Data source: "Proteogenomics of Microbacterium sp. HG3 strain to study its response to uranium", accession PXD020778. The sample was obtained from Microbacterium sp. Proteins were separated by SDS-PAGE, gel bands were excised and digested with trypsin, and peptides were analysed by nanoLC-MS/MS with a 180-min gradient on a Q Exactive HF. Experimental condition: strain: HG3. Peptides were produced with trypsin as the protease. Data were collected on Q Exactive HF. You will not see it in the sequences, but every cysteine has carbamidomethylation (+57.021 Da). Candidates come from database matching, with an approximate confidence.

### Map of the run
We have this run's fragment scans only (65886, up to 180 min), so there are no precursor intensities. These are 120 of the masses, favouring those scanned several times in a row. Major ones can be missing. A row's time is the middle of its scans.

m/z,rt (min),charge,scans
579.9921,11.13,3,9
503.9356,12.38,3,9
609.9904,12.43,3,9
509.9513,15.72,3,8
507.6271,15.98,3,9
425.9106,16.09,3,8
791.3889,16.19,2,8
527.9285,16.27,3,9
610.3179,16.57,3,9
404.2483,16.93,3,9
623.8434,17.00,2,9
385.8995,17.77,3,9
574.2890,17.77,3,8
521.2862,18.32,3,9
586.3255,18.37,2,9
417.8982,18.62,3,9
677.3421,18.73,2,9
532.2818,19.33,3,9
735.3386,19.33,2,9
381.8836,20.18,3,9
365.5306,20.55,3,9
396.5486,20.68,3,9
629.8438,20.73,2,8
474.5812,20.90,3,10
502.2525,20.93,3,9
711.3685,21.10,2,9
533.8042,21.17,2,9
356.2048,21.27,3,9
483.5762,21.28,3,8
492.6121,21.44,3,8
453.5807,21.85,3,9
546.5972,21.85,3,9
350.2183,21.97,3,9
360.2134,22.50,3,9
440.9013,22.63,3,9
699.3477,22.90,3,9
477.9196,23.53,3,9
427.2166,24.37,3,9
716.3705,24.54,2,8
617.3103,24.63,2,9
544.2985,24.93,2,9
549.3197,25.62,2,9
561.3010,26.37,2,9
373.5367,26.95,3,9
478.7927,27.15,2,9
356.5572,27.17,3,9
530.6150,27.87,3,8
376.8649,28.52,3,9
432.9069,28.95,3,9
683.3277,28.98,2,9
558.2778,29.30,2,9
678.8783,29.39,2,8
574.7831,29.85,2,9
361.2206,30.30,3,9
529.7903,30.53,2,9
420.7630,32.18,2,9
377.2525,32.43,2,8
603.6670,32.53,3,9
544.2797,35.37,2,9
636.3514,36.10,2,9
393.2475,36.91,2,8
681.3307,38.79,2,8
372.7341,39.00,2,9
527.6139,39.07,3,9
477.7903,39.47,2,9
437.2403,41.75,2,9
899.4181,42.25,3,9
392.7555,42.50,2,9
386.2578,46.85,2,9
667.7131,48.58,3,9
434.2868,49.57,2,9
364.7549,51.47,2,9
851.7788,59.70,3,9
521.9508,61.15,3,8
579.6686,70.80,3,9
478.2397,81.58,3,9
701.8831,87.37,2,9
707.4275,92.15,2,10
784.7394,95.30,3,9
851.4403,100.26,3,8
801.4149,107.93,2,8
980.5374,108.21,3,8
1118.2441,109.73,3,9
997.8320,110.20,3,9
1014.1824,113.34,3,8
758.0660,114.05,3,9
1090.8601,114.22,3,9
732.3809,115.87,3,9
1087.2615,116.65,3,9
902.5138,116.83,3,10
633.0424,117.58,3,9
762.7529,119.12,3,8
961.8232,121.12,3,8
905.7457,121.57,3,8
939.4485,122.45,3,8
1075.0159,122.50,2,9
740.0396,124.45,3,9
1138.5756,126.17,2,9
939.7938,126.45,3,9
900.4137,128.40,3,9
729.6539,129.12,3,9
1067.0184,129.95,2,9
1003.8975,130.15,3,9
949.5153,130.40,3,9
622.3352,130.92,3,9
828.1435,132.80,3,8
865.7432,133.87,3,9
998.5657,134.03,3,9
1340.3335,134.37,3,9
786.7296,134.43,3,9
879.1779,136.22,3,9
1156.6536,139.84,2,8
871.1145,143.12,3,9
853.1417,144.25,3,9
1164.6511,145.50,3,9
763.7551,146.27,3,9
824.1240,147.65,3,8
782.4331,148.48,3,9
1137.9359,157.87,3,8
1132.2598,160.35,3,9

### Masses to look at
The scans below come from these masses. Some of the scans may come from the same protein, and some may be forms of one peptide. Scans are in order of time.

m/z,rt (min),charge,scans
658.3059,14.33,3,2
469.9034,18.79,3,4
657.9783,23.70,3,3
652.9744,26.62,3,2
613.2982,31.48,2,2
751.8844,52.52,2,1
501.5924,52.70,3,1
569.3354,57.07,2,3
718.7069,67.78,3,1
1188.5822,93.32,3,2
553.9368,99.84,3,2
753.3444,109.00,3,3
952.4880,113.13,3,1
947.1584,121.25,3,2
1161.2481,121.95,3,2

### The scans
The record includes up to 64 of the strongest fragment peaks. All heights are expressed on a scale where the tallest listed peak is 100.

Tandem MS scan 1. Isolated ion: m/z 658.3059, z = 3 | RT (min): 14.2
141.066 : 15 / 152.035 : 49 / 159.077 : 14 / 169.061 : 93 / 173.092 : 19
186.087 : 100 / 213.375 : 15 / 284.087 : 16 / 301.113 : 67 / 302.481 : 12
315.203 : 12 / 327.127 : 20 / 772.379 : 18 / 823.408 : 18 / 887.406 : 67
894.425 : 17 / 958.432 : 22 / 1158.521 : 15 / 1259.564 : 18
What it could be: {"GQDATGIATAEAN[+0.9840]GVM[+15.9949]HNAK": "very likely"}
Protein: Amidophosphoribosyltransferase (purF, A0A4Y4B4J9, Microbacterium maritypicum)
Labelled peaks: 141.066 internal-TG-H2O; 159.077 internal-TG; 169.061 b_2-NH3+; 173.092 internal-AT; 186.087 b_2+; 284.087 b_3-NH3+; 301.113 b_3+; 772.379 y_7+; 823.408 y_8-CH4SO+; 887.406 y_8+; 894.425 y_18++; 958.432 y_9+; 1158.521 y_11+; 1259.564 y_12+

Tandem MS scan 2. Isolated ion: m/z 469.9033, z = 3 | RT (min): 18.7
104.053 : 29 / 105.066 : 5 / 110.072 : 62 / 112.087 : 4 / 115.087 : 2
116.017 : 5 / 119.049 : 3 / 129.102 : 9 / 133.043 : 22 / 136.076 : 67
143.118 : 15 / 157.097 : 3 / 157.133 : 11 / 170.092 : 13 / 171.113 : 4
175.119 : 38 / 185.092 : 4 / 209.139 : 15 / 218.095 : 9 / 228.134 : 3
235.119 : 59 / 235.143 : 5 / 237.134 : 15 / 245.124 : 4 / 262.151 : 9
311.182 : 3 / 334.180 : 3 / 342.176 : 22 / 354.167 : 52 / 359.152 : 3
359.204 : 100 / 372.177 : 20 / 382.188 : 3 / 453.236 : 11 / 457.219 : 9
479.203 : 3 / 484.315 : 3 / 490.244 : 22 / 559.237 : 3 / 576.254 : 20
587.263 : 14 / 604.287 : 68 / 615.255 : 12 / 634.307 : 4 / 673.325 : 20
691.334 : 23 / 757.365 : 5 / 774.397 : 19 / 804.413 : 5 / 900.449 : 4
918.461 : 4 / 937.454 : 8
What it could be: {"HPHVYGINMPSR": "near certain"}
Protein: Amidophosphoribosyltransferase (purF, A0A4Y4B4J9, Microbacterium maritypicum)
Labelled peaks: 104.053 M immonium; 110.072 H immonium; 112.087 R-NH3 immonium; 136.076 Y immonium; 143.118 internal-GI-CO; 157.097 internal-PS-CO; 171.113 internal-GI; 175.119 y_1+; 185.092 internal-PS; 209.139 internal-HV-CO; 228.134 internal-IN; 235.119 b_2+; 237.134 internal-HV; 245.124 y_2-NH3+; 262.151 y_2+; 342.176 y_3-NH3+; 354.167 b_3-H2O+; 359.204 y_3+; 372.177 b_3+; 453.236 b_4-H2O+; 457.219 internal-HVYG; 490.244 y_4+; 587.263 y_5-NH3+; 604.287 y_5+; 634.307 b_5+; 673.325 b_6-H2O+; 691.334 b_6+; 757.365 y_7-NH3+; 774.397 y_7+; 804.413 b_7+; 900.449 b_8-H2O+; 918.461 b_8+; 937.454 y_8+

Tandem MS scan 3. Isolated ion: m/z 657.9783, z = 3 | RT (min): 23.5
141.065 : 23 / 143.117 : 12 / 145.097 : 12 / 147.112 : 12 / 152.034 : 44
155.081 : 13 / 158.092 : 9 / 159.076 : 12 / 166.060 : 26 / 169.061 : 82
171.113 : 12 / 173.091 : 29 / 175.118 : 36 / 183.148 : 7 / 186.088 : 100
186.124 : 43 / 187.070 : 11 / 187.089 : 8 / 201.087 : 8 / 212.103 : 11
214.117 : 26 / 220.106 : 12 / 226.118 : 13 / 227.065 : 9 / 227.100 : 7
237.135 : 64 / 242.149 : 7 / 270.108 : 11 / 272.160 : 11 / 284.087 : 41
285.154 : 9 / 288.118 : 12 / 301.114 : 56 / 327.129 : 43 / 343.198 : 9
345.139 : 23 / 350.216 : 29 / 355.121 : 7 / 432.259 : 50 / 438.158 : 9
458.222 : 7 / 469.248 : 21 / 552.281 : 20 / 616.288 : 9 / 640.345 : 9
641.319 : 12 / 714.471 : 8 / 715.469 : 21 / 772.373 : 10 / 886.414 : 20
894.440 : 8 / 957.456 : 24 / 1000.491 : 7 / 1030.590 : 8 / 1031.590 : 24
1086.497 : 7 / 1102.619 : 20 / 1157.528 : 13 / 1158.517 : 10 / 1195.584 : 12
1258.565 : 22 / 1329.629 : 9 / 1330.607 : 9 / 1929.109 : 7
Relative to scan 1, this peptide measures about 0.98 Da lighter. Shared peaks include that scan's b_2+, b_3+ and y_7+. Shifted by that mass: that scan's y_9+ to 957.456, y_11+ to 1157.528, y_12+ to 1258.565.
What it could be: {"GQDATGIATAEANGVM[+15.9949]HNAK": "near certain"}
Protein: Amidophosphoribosyltransferase (purF, A0A4Y4B4J9, Microbacterium maritypicum)
Labelled peaks: 147.112 y_1+; 158.092 a_2+; 169.061 b_2-NH3+; 186.088 b_2+; 187.089 b_2+ isotope; 242.149 internal-GIA; 270.108 internal-DAT-H2O; 272.160 internal-TGI; 284.087 b_3-NH3+; 288.118 internal-DAT; 301.114 b_3+; 343.198 internal-ATGI; 345.139 internal-DATG; 355.121 b_4-NH3+; 469.248 y_4+; 616.288 y_5+; 772.373 y_7+; 886.414 b_10+; 957.456 y_9+; 1086.497 b_12+; 1157.528 y_11+; 1258.565 y_12+; 1329.629 y_13+

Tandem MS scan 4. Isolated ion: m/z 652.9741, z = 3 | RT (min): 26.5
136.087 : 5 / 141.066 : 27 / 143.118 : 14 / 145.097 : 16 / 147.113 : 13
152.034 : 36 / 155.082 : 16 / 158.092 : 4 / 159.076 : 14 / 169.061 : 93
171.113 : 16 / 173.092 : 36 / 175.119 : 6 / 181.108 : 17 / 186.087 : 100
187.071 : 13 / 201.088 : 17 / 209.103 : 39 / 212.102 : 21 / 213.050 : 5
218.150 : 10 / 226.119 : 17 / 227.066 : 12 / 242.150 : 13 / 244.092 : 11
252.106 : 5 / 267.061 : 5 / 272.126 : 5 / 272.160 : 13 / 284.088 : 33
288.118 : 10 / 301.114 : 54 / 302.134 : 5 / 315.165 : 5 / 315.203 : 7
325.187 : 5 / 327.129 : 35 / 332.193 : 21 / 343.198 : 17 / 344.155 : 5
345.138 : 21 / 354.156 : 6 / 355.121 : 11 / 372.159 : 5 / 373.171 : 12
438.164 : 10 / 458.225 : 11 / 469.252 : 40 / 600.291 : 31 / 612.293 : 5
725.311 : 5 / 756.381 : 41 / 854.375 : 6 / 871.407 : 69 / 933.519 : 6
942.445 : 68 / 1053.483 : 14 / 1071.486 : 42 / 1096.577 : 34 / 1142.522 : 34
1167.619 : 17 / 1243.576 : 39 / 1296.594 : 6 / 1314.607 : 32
Relative to scan 1, this peptide measures about 16.00 Da lighter. Recurring here: scan 1's b_2+ and b_3+. Shifted by that mass: that scan's y_7+ to 756.381, y_8+ to 871.407, y_9+ to 942.445, y_11+ to 1142.522, y_12+ to 1243.576.
What it could be: {"GQDATGIATAEAN[+0.9840]GVMHNAK": "near certain"}
Protein: Amidophosphoribosyltransferase (purF, A0A4Y4B4J9, Microbacterium maritypicum)
Labelled peaks: 141.066 internal-TG-H2O; 143.118 internal-GI-CO; 145.097 internal-AT-CO; 147.113 y_1+; 155.082 internal-AT-H2O; 158.092 a_2+; 159.076 internal-TG; 169.061 b_2-NH3+; 171.113 internal-GI; 173.092 internal-AT; 186.087 b_2+; 187.071 internal-DA; 201.088 internal-AE; 218.150 y_2+; 242.150 internal-GIA; 244.092 internal-QD; 252.106 internal-HN; 272.126 internal-AEA; 272.160 internal-TGI; 284.088 b_3-NH3+; 288.118 internal-DAT; 301.114 b_3+; 302.134 internal-TAE; 315.165 y_3-NH3+; 332.193 y_3+; 343.198 internal-ATGI; 345.138 internal-DATG; 355.121 b_4-NH3+; 373.171 internal-ATAE; 469.252 y_4+; 600.291 y_5+; 756.381 y_7+; 854.375 y_8-NH3+; 871.407 y_8+; 942.445 y_9+; 1053.483 y_10-H2O+; 1071.486 y_10+; 1142.522 y_11+; 1243.576 y_12+; 1296.594 y_13-H2O+; 1314.607 y_13+

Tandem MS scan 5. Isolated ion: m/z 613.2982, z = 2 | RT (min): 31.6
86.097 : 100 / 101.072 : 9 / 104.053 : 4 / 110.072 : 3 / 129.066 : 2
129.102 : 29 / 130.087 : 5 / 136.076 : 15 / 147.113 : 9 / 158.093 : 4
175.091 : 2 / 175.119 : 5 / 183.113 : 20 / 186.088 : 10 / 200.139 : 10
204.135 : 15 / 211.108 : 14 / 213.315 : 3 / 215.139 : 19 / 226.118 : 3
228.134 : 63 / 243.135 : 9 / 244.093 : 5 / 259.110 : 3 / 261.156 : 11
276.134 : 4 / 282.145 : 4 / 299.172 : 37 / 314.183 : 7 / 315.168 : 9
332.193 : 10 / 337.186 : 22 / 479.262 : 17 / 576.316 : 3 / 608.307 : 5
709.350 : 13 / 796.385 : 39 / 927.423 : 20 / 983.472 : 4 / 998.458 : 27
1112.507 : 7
What it could be: {"LNAMSTEFQGK": "near certain"}
Protein: Amidophosphoribosyltransferase (purF, A0A4Y4B4J9, Microbacterium maritypicum)
Labelled peaks: 86.097 L/I immonium; 101.072 Q immonium; 104.053 M immonium; 129.102 y_1-H2O+; 130.087 y_1-NH3+; 147.113 y_1+; 158.093 internal-NA-CO; 186.088 internal-NA; 200.139 a_2+; 204.135 y_2+; 211.108 b_2-NH3+; 228.134 b_2+; 276.134 internal-FQ; 282.145 b_3-NH3+; 299.172 b_3+; 314.183 y_3-H2O+; 315.168 y_3-NH3+; 332.193 y_3+; 479.262 y_4+; 608.307 y_5+; 709.350 y_6+; 796.385 y_7+; 927.423 y_8+; 998.458 y_9+; 1112.507 y_10+

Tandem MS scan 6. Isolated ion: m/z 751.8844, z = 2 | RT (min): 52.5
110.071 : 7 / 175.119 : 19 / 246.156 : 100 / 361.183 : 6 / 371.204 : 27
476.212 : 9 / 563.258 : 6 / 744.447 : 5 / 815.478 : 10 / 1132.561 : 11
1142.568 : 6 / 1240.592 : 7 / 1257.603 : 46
What it could be: {"RVDFLIAPDDDAR": "near certain"}
Labelled peaks: 175.119 y_1+; 246.156 y_2+; 361.183 y_3+; 371.204 b_3+; 476.212 y_4+; 744.447 b_6+; 815.478 b_7+; 1132.561 y_10+; 1240.592 b_11-NH3+; 1257.603 b_11+

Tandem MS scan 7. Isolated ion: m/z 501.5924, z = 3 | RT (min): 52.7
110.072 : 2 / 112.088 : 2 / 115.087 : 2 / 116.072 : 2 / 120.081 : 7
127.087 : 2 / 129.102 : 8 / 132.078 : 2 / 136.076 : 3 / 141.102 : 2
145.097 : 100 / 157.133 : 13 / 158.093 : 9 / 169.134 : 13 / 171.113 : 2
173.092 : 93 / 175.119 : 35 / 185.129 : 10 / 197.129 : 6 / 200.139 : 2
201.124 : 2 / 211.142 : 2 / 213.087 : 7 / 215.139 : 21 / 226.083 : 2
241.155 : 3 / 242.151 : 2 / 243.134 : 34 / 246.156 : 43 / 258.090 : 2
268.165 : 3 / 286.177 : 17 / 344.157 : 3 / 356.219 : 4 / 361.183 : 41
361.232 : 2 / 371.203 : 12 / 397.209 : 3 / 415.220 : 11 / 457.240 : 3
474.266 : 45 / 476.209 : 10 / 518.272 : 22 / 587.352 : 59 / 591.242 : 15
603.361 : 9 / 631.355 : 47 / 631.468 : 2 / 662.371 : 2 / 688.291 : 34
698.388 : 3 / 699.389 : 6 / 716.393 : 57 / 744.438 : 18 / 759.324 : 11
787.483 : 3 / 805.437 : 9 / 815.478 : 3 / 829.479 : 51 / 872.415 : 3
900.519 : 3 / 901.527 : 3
The same neutral mass as scan 6, in a different charge state and at about the same time. Shared peaks include that scan's b_3+, b_6+, b_7+, y_1+, y_2+, y_3+ and y_4+.
What it could be: {"RVDFLIAPDDDAR": "near certain"}
Labelled peaks: 112.088 R-NH3 immonium; 120.081 b_2-NH3++; 158.093 y_1-NH3+; 175.119 y_1+; 246.156 y_2+; 344.157 y_3-NH3+; 361.183 y_3+; 371.203 b_3+; 397.209 internal-IAPD; 476.209 y_4+; 518.272 b_4+; 591.242 y_5+; 603.361 a_5+; 631.355 b_5+; 688.291 y_6+; 744.438 b_6+; 759.324 y_7+; 787.483 a_7+; 815.478 b_7+; 872.415 y_8+

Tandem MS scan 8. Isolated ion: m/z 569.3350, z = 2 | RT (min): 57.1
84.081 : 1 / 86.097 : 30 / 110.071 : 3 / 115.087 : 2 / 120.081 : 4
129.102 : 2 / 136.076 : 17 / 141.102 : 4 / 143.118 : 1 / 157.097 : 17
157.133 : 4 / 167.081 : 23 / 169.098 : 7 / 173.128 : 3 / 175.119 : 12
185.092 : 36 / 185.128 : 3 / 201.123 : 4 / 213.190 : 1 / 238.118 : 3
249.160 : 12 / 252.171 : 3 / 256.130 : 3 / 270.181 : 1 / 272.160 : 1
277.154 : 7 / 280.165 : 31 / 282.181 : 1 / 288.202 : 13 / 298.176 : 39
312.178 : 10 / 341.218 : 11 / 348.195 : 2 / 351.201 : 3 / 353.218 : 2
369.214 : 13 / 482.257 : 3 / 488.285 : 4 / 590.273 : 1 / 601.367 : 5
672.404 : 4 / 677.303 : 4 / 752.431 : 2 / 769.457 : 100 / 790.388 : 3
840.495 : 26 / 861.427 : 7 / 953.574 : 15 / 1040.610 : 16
What it could be: {"PSLAPAIAEIR": "near certain"}
Labelled peaks: 86.097 L/I immonium; 141.102 internal-AP-CO; 157.097 a_2+; 157.133 internal-LA-CO; 167.081 b_2-H2O+; 169.098 internal-AP; 173.128 internal-SL-CO; 175.119 y_1+; 185.092 b_2+; 185.128 internal-LA; 201.123 internal-SL; 270.181 a_3+; 272.160 internal-SLA; 280.165 b_3-H2O+; 282.181 internal-LAP; 288.202 y_2+; 298.176 b_3+; 341.218 a_4+; 351.201 b_4-H2O+; 353.218 internal-LAPA; 369.214 b_4+; 488.285 y_4+; 601.367 y_5+; 672.404 y_6+; 752.431 y_7-NH3+; 769.457 y_7+; 840.495 y_8+; 953.574 y_9+; 1040.610 y_10+

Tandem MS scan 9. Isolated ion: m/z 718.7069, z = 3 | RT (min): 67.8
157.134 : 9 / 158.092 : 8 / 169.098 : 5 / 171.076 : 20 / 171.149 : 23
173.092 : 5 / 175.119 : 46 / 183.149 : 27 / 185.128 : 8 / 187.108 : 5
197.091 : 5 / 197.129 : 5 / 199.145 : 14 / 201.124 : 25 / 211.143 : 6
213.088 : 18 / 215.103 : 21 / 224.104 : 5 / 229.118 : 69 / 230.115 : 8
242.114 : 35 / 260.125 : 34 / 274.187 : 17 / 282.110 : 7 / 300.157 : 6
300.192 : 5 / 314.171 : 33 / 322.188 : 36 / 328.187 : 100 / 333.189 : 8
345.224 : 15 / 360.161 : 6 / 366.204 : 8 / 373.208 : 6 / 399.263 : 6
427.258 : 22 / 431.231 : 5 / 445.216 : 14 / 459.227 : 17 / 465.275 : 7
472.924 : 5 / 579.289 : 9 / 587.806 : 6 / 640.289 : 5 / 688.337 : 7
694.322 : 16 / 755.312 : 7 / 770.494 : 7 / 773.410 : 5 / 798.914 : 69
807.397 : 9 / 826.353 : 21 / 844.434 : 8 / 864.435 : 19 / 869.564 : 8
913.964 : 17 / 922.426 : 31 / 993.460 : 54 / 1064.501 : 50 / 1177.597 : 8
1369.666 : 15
What it could be: {"IDVVMPIPDSSRPAAMEVAR": "very likely"}
Protein: Amidophosphoribosyltransferase (purF, A0A4Y4B4J9, Microbacterium maritypicum)
Labelled peaks: 158.092 y_1-NH3+; 175.119 y_1+; 201.124 a_2+; 229.118 b_2+; 300.157 internal-EVA; 300.192 a_3+; 314.171 internal-DVV; 328.187 b_3+; 345.224 y_3+; 360.161 internal-MEV; 399.263 a_4+; 427.258 b_4+; 579.289 y_11-NH3++; 587.806 y_11++; 798.914 y_15++; 844.434 y_8+; 864.435 y_16++; 913.964 y_17++; 1369.666 y_13-NH3+
Likely co-fragmented peptide: TSALAADLDAADFR [z=2] - 260.125 b_3+; 322.188 y_2+; 373.208 b_4+; 807.397 y_7+; 922.426 y_8+; 993.460 y_9+; 1064.501 y_10+

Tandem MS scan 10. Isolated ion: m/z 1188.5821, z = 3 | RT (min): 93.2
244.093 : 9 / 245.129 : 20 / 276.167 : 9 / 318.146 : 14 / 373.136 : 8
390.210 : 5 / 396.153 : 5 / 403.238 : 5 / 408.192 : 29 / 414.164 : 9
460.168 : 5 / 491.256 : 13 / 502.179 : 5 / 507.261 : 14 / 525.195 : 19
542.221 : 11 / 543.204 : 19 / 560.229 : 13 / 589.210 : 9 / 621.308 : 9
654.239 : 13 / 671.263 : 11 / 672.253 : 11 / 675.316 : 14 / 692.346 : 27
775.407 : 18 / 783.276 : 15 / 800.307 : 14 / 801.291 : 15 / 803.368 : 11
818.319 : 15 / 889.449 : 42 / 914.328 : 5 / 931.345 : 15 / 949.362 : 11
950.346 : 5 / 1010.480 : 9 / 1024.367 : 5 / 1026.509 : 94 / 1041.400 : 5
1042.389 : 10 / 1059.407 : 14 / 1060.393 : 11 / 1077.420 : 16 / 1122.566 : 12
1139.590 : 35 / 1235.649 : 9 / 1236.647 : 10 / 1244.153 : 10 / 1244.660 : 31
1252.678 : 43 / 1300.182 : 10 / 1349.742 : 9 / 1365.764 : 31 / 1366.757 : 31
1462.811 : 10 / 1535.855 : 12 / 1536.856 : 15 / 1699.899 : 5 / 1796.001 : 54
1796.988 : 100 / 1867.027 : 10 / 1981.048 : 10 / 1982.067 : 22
What it could be: {"GTASNEEEMQPFYVNAPYGIILIHNGNLTNTR": "near certain"}
Protein: Amidophosphoribosyltransferase (purF, A0A4Y4B4J9, Microbacterium maritypicum)
Labelled peaks: 244.093 internal-NE; 245.129 internal-PF; 276.167 y_2+; 318.146 internal-PYG; 373.136 internal-NEE; 390.210 y_3+; 408.192 internal-PFY; 414.164 b_5-NH3+; 460.168 internal-SNEE; 491.256 y_4+; 502.179 internal-NEEE; 507.261 internal-PFYV; 542.221 b_6-H2O+; 543.204 b_6-NH3+; 560.229 b_6+; 621.308 internal-PFYVN; 671.263 b_7-H2O+; 672.253 b_7-NH3+; 692.346 internal-PFYVNA; 775.407 y_7+; 800.307 b_8-H2O+; 801.291 b_8-NH3+; 818.319 b_8+; 889.449 y_8+; 931.345 b_9-H2O+; 949.362 b_9+; 1026.509 y_9+; 1059.407 b_10-H2O+; 1060.393 b_10-NH3+; 1077.420 b_10+; 1122.566 y_10-NH3+; 1139.590 y_10+; 1235.649 y_11-NH3+; 1236.647 y_11-NH3+ isotope; 1244.153 y_22++; 1252.678 y_11+; 1365.764 y_12+; 1366.757 y_12+ isotope; 1535.855 y_14+; 1536.856 y_14+ isotope; 1796.001 y_16+; 1867.027 y_17+; 1981.048 y_18+; 1982.067 y_18+ isotope

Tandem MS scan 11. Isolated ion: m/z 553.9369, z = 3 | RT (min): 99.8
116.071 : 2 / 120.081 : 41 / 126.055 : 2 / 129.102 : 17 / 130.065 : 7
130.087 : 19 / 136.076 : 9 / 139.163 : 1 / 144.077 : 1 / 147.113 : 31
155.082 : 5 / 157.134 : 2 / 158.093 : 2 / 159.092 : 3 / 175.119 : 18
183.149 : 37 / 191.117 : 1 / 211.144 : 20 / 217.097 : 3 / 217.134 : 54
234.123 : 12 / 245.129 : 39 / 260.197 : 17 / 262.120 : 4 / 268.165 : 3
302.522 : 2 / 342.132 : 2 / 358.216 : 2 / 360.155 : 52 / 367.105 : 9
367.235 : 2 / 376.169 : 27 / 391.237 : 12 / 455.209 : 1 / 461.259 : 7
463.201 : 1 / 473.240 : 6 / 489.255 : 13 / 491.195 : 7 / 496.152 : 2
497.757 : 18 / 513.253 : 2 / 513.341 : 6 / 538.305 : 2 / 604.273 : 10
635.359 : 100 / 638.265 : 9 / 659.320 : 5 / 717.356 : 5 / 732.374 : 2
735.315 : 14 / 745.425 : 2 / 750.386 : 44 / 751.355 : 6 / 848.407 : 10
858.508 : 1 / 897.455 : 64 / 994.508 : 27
What it could be: no confident match

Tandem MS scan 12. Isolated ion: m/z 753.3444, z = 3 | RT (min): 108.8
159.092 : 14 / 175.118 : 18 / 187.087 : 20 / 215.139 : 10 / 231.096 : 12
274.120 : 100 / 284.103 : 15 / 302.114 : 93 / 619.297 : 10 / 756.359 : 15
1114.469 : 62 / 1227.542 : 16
What it could be: {"DWLTELDSAIGDADHGANMAR": "very likely"}
Protein: Dihydroxyacetone kinase subunit L (dhaL, A0AAD3X1Z9, Microbacterium maritypicum)
Labelled peaks: 159.092 W immonium; 175.118 y_1+; 215.139 internal-LT; 231.096 internal-TE; 274.120 a_2+; 284.103 b_2-H2O+; 302.114 b_2+; 619.297 y_6+; 756.359 y_7+; 1114.469 y_11+; 1227.542 y_12+

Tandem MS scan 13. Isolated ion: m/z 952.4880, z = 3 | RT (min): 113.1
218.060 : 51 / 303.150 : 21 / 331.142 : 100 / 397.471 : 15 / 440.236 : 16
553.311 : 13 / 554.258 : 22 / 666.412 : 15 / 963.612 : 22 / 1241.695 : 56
What it could be: {"CGIVGM[+15.9949]VGSAPVNQDIYDALLLLQHR": "very likely"}
Protein: Amidophosphoribosyltransferase (purF, A0A4Y4B4J9, Microbacterium maritypicum)
Labelled peaks: 218.060 b_2+; 303.150 a_3+; 331.142 b_3+; 440.236 y_3+; 553.311 y_4+; 554.258 internal-PVNQD; 666.412 y_5+; 963.612 y_8+; 1241.695 y_10+

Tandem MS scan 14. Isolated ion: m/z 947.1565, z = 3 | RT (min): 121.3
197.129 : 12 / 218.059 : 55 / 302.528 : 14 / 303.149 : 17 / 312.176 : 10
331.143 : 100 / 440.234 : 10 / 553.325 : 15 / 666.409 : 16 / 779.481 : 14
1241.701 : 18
Relative to scan 13, the neutral mass is about 15.99 Da lighter. Shared peaks include scan 13's b_2+, b_3+, y_3+, y_4+, y_5+ and y_10+.
What it could be: {"CGIVGMVGSAPVNQDIYDALLLLQHR": "likely", "CGIVGM[+15.9949]VGAAPVNQDIYDALLLLQHR": "long shot"}
More than one peptide fits the precursor and some of the fragments.
Protein: Amidophosphoribosyltransferase (purF, A0A4Y4B4J9, Microbacterium maritypicum), if the peptide is right
Labelled peaks for the leading candidate: 197.129 internal-PV; 218.059 b_2+; 303.149 a_3+; 312.176 y_2+; 331.143 b_3+; 440.234 y_3+; 553.325 y_4+; 666.409 y_5+; 779.481 y_6+; 1241.701 y_10+

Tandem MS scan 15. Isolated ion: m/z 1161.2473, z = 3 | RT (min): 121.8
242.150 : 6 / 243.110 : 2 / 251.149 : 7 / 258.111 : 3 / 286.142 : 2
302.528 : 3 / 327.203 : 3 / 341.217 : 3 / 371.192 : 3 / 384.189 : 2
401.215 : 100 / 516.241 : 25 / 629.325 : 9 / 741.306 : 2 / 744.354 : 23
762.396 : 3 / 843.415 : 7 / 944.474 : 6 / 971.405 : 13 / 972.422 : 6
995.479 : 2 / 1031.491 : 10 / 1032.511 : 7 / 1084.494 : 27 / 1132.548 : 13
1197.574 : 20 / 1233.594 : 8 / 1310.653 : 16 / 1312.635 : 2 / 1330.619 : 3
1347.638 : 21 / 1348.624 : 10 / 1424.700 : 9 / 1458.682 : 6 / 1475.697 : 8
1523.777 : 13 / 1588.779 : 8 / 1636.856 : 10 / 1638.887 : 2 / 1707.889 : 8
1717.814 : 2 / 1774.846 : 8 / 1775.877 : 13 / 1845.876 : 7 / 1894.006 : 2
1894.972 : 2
What it could be: {"HLNSSSDTELLLNVLAGELQNTTSTVDLDPER": "near certain"}
Protein: Amidophosphoribosyltransferase (purF, A0A4Y4B4J9, Microbacterium maritypicum)
Labelled peaks: 242.150 internal-LQ; 243.110 internal-QN; 251.149 b_2+; 258.111 internal-AGE; 327.203 internal-LNV; 341.217 internal-LLN; 371.192 internal-ELQ; 384.189 y_3-NH3+; 401.215 y_3+; 516.241 y_4+; 629.325 y_5+; 741.306 b_7+; 744.354 y_6+; 762.396 b_14++; 843.415 y_7+; 944.474 y_8+; 971.405 b_9+; 1031.491 y_9+; 1084.494 b_10+; 1132.548 y_10+; 1197.574 b_11+; 1233.594 y_11+; 1310.653 b_12+; 1330.619 y_12-NH3+; 1347.638 y_12+; 1424.700 b_13+; 1458.682 y_13-NH3+; 1475.697 y_13+; 1523.777 b_14+; 1588.779 y_14+; 1636.856 b_15+; 1707.889 b_16+; 1717.814 y_15+; 1774.846 y_16+; 1845.876 y_17+

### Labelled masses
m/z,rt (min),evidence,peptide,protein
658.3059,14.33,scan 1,GQDATGIATAEAN[+0.9840]GVM[+15.9949]HNAK,purF
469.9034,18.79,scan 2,HPHVYGINMPSR,purF
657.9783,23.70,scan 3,GQDATGIATAEANGVM[+15.9949]HNAK,purF
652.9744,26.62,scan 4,GQDATGIATAEAN[+0.9840]GVMHNAK,purF
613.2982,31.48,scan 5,LNAMSTEFQGK,purF
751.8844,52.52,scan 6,RVDFLIAPDDDAR,-
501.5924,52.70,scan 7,RVDFLIAPDDDAR,-
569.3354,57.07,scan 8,PSLAPAIAEIR,-
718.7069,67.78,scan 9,IDVVMPIPDSSRPAAMEVAR,purF
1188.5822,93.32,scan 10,GTASNEEEMQPFYVNAPYGIILIHNGNLTNTR,purF
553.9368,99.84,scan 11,no label,-
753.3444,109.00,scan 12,DWLTELDSAIGDADHGANMAR,dhaL
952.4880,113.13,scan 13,CGIVGM[+15.9949]VGSAPVNQDIYDALLLLQHR,purF
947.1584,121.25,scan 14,CGIVGMVGSAPVNQDIYDALLLLQHR (uncertain),"purF, if the peptide is right"
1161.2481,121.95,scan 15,HLNSSSDTELLLNVLAGELQNTTSTVDLDPER,purF

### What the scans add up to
- Scans 1, 2, 3, 4, 5, 9, 10, 13 and 15: 7 peptides of Amidophosphoribosyltransferase (purF, A0A4Y4B4J9, Microbacterium maritypicum). These scans cover residues 2-47, 79-110, 123-154, 302-321, 357-367 and 408-419 of its 490 residues. Scan 14 may belong here too.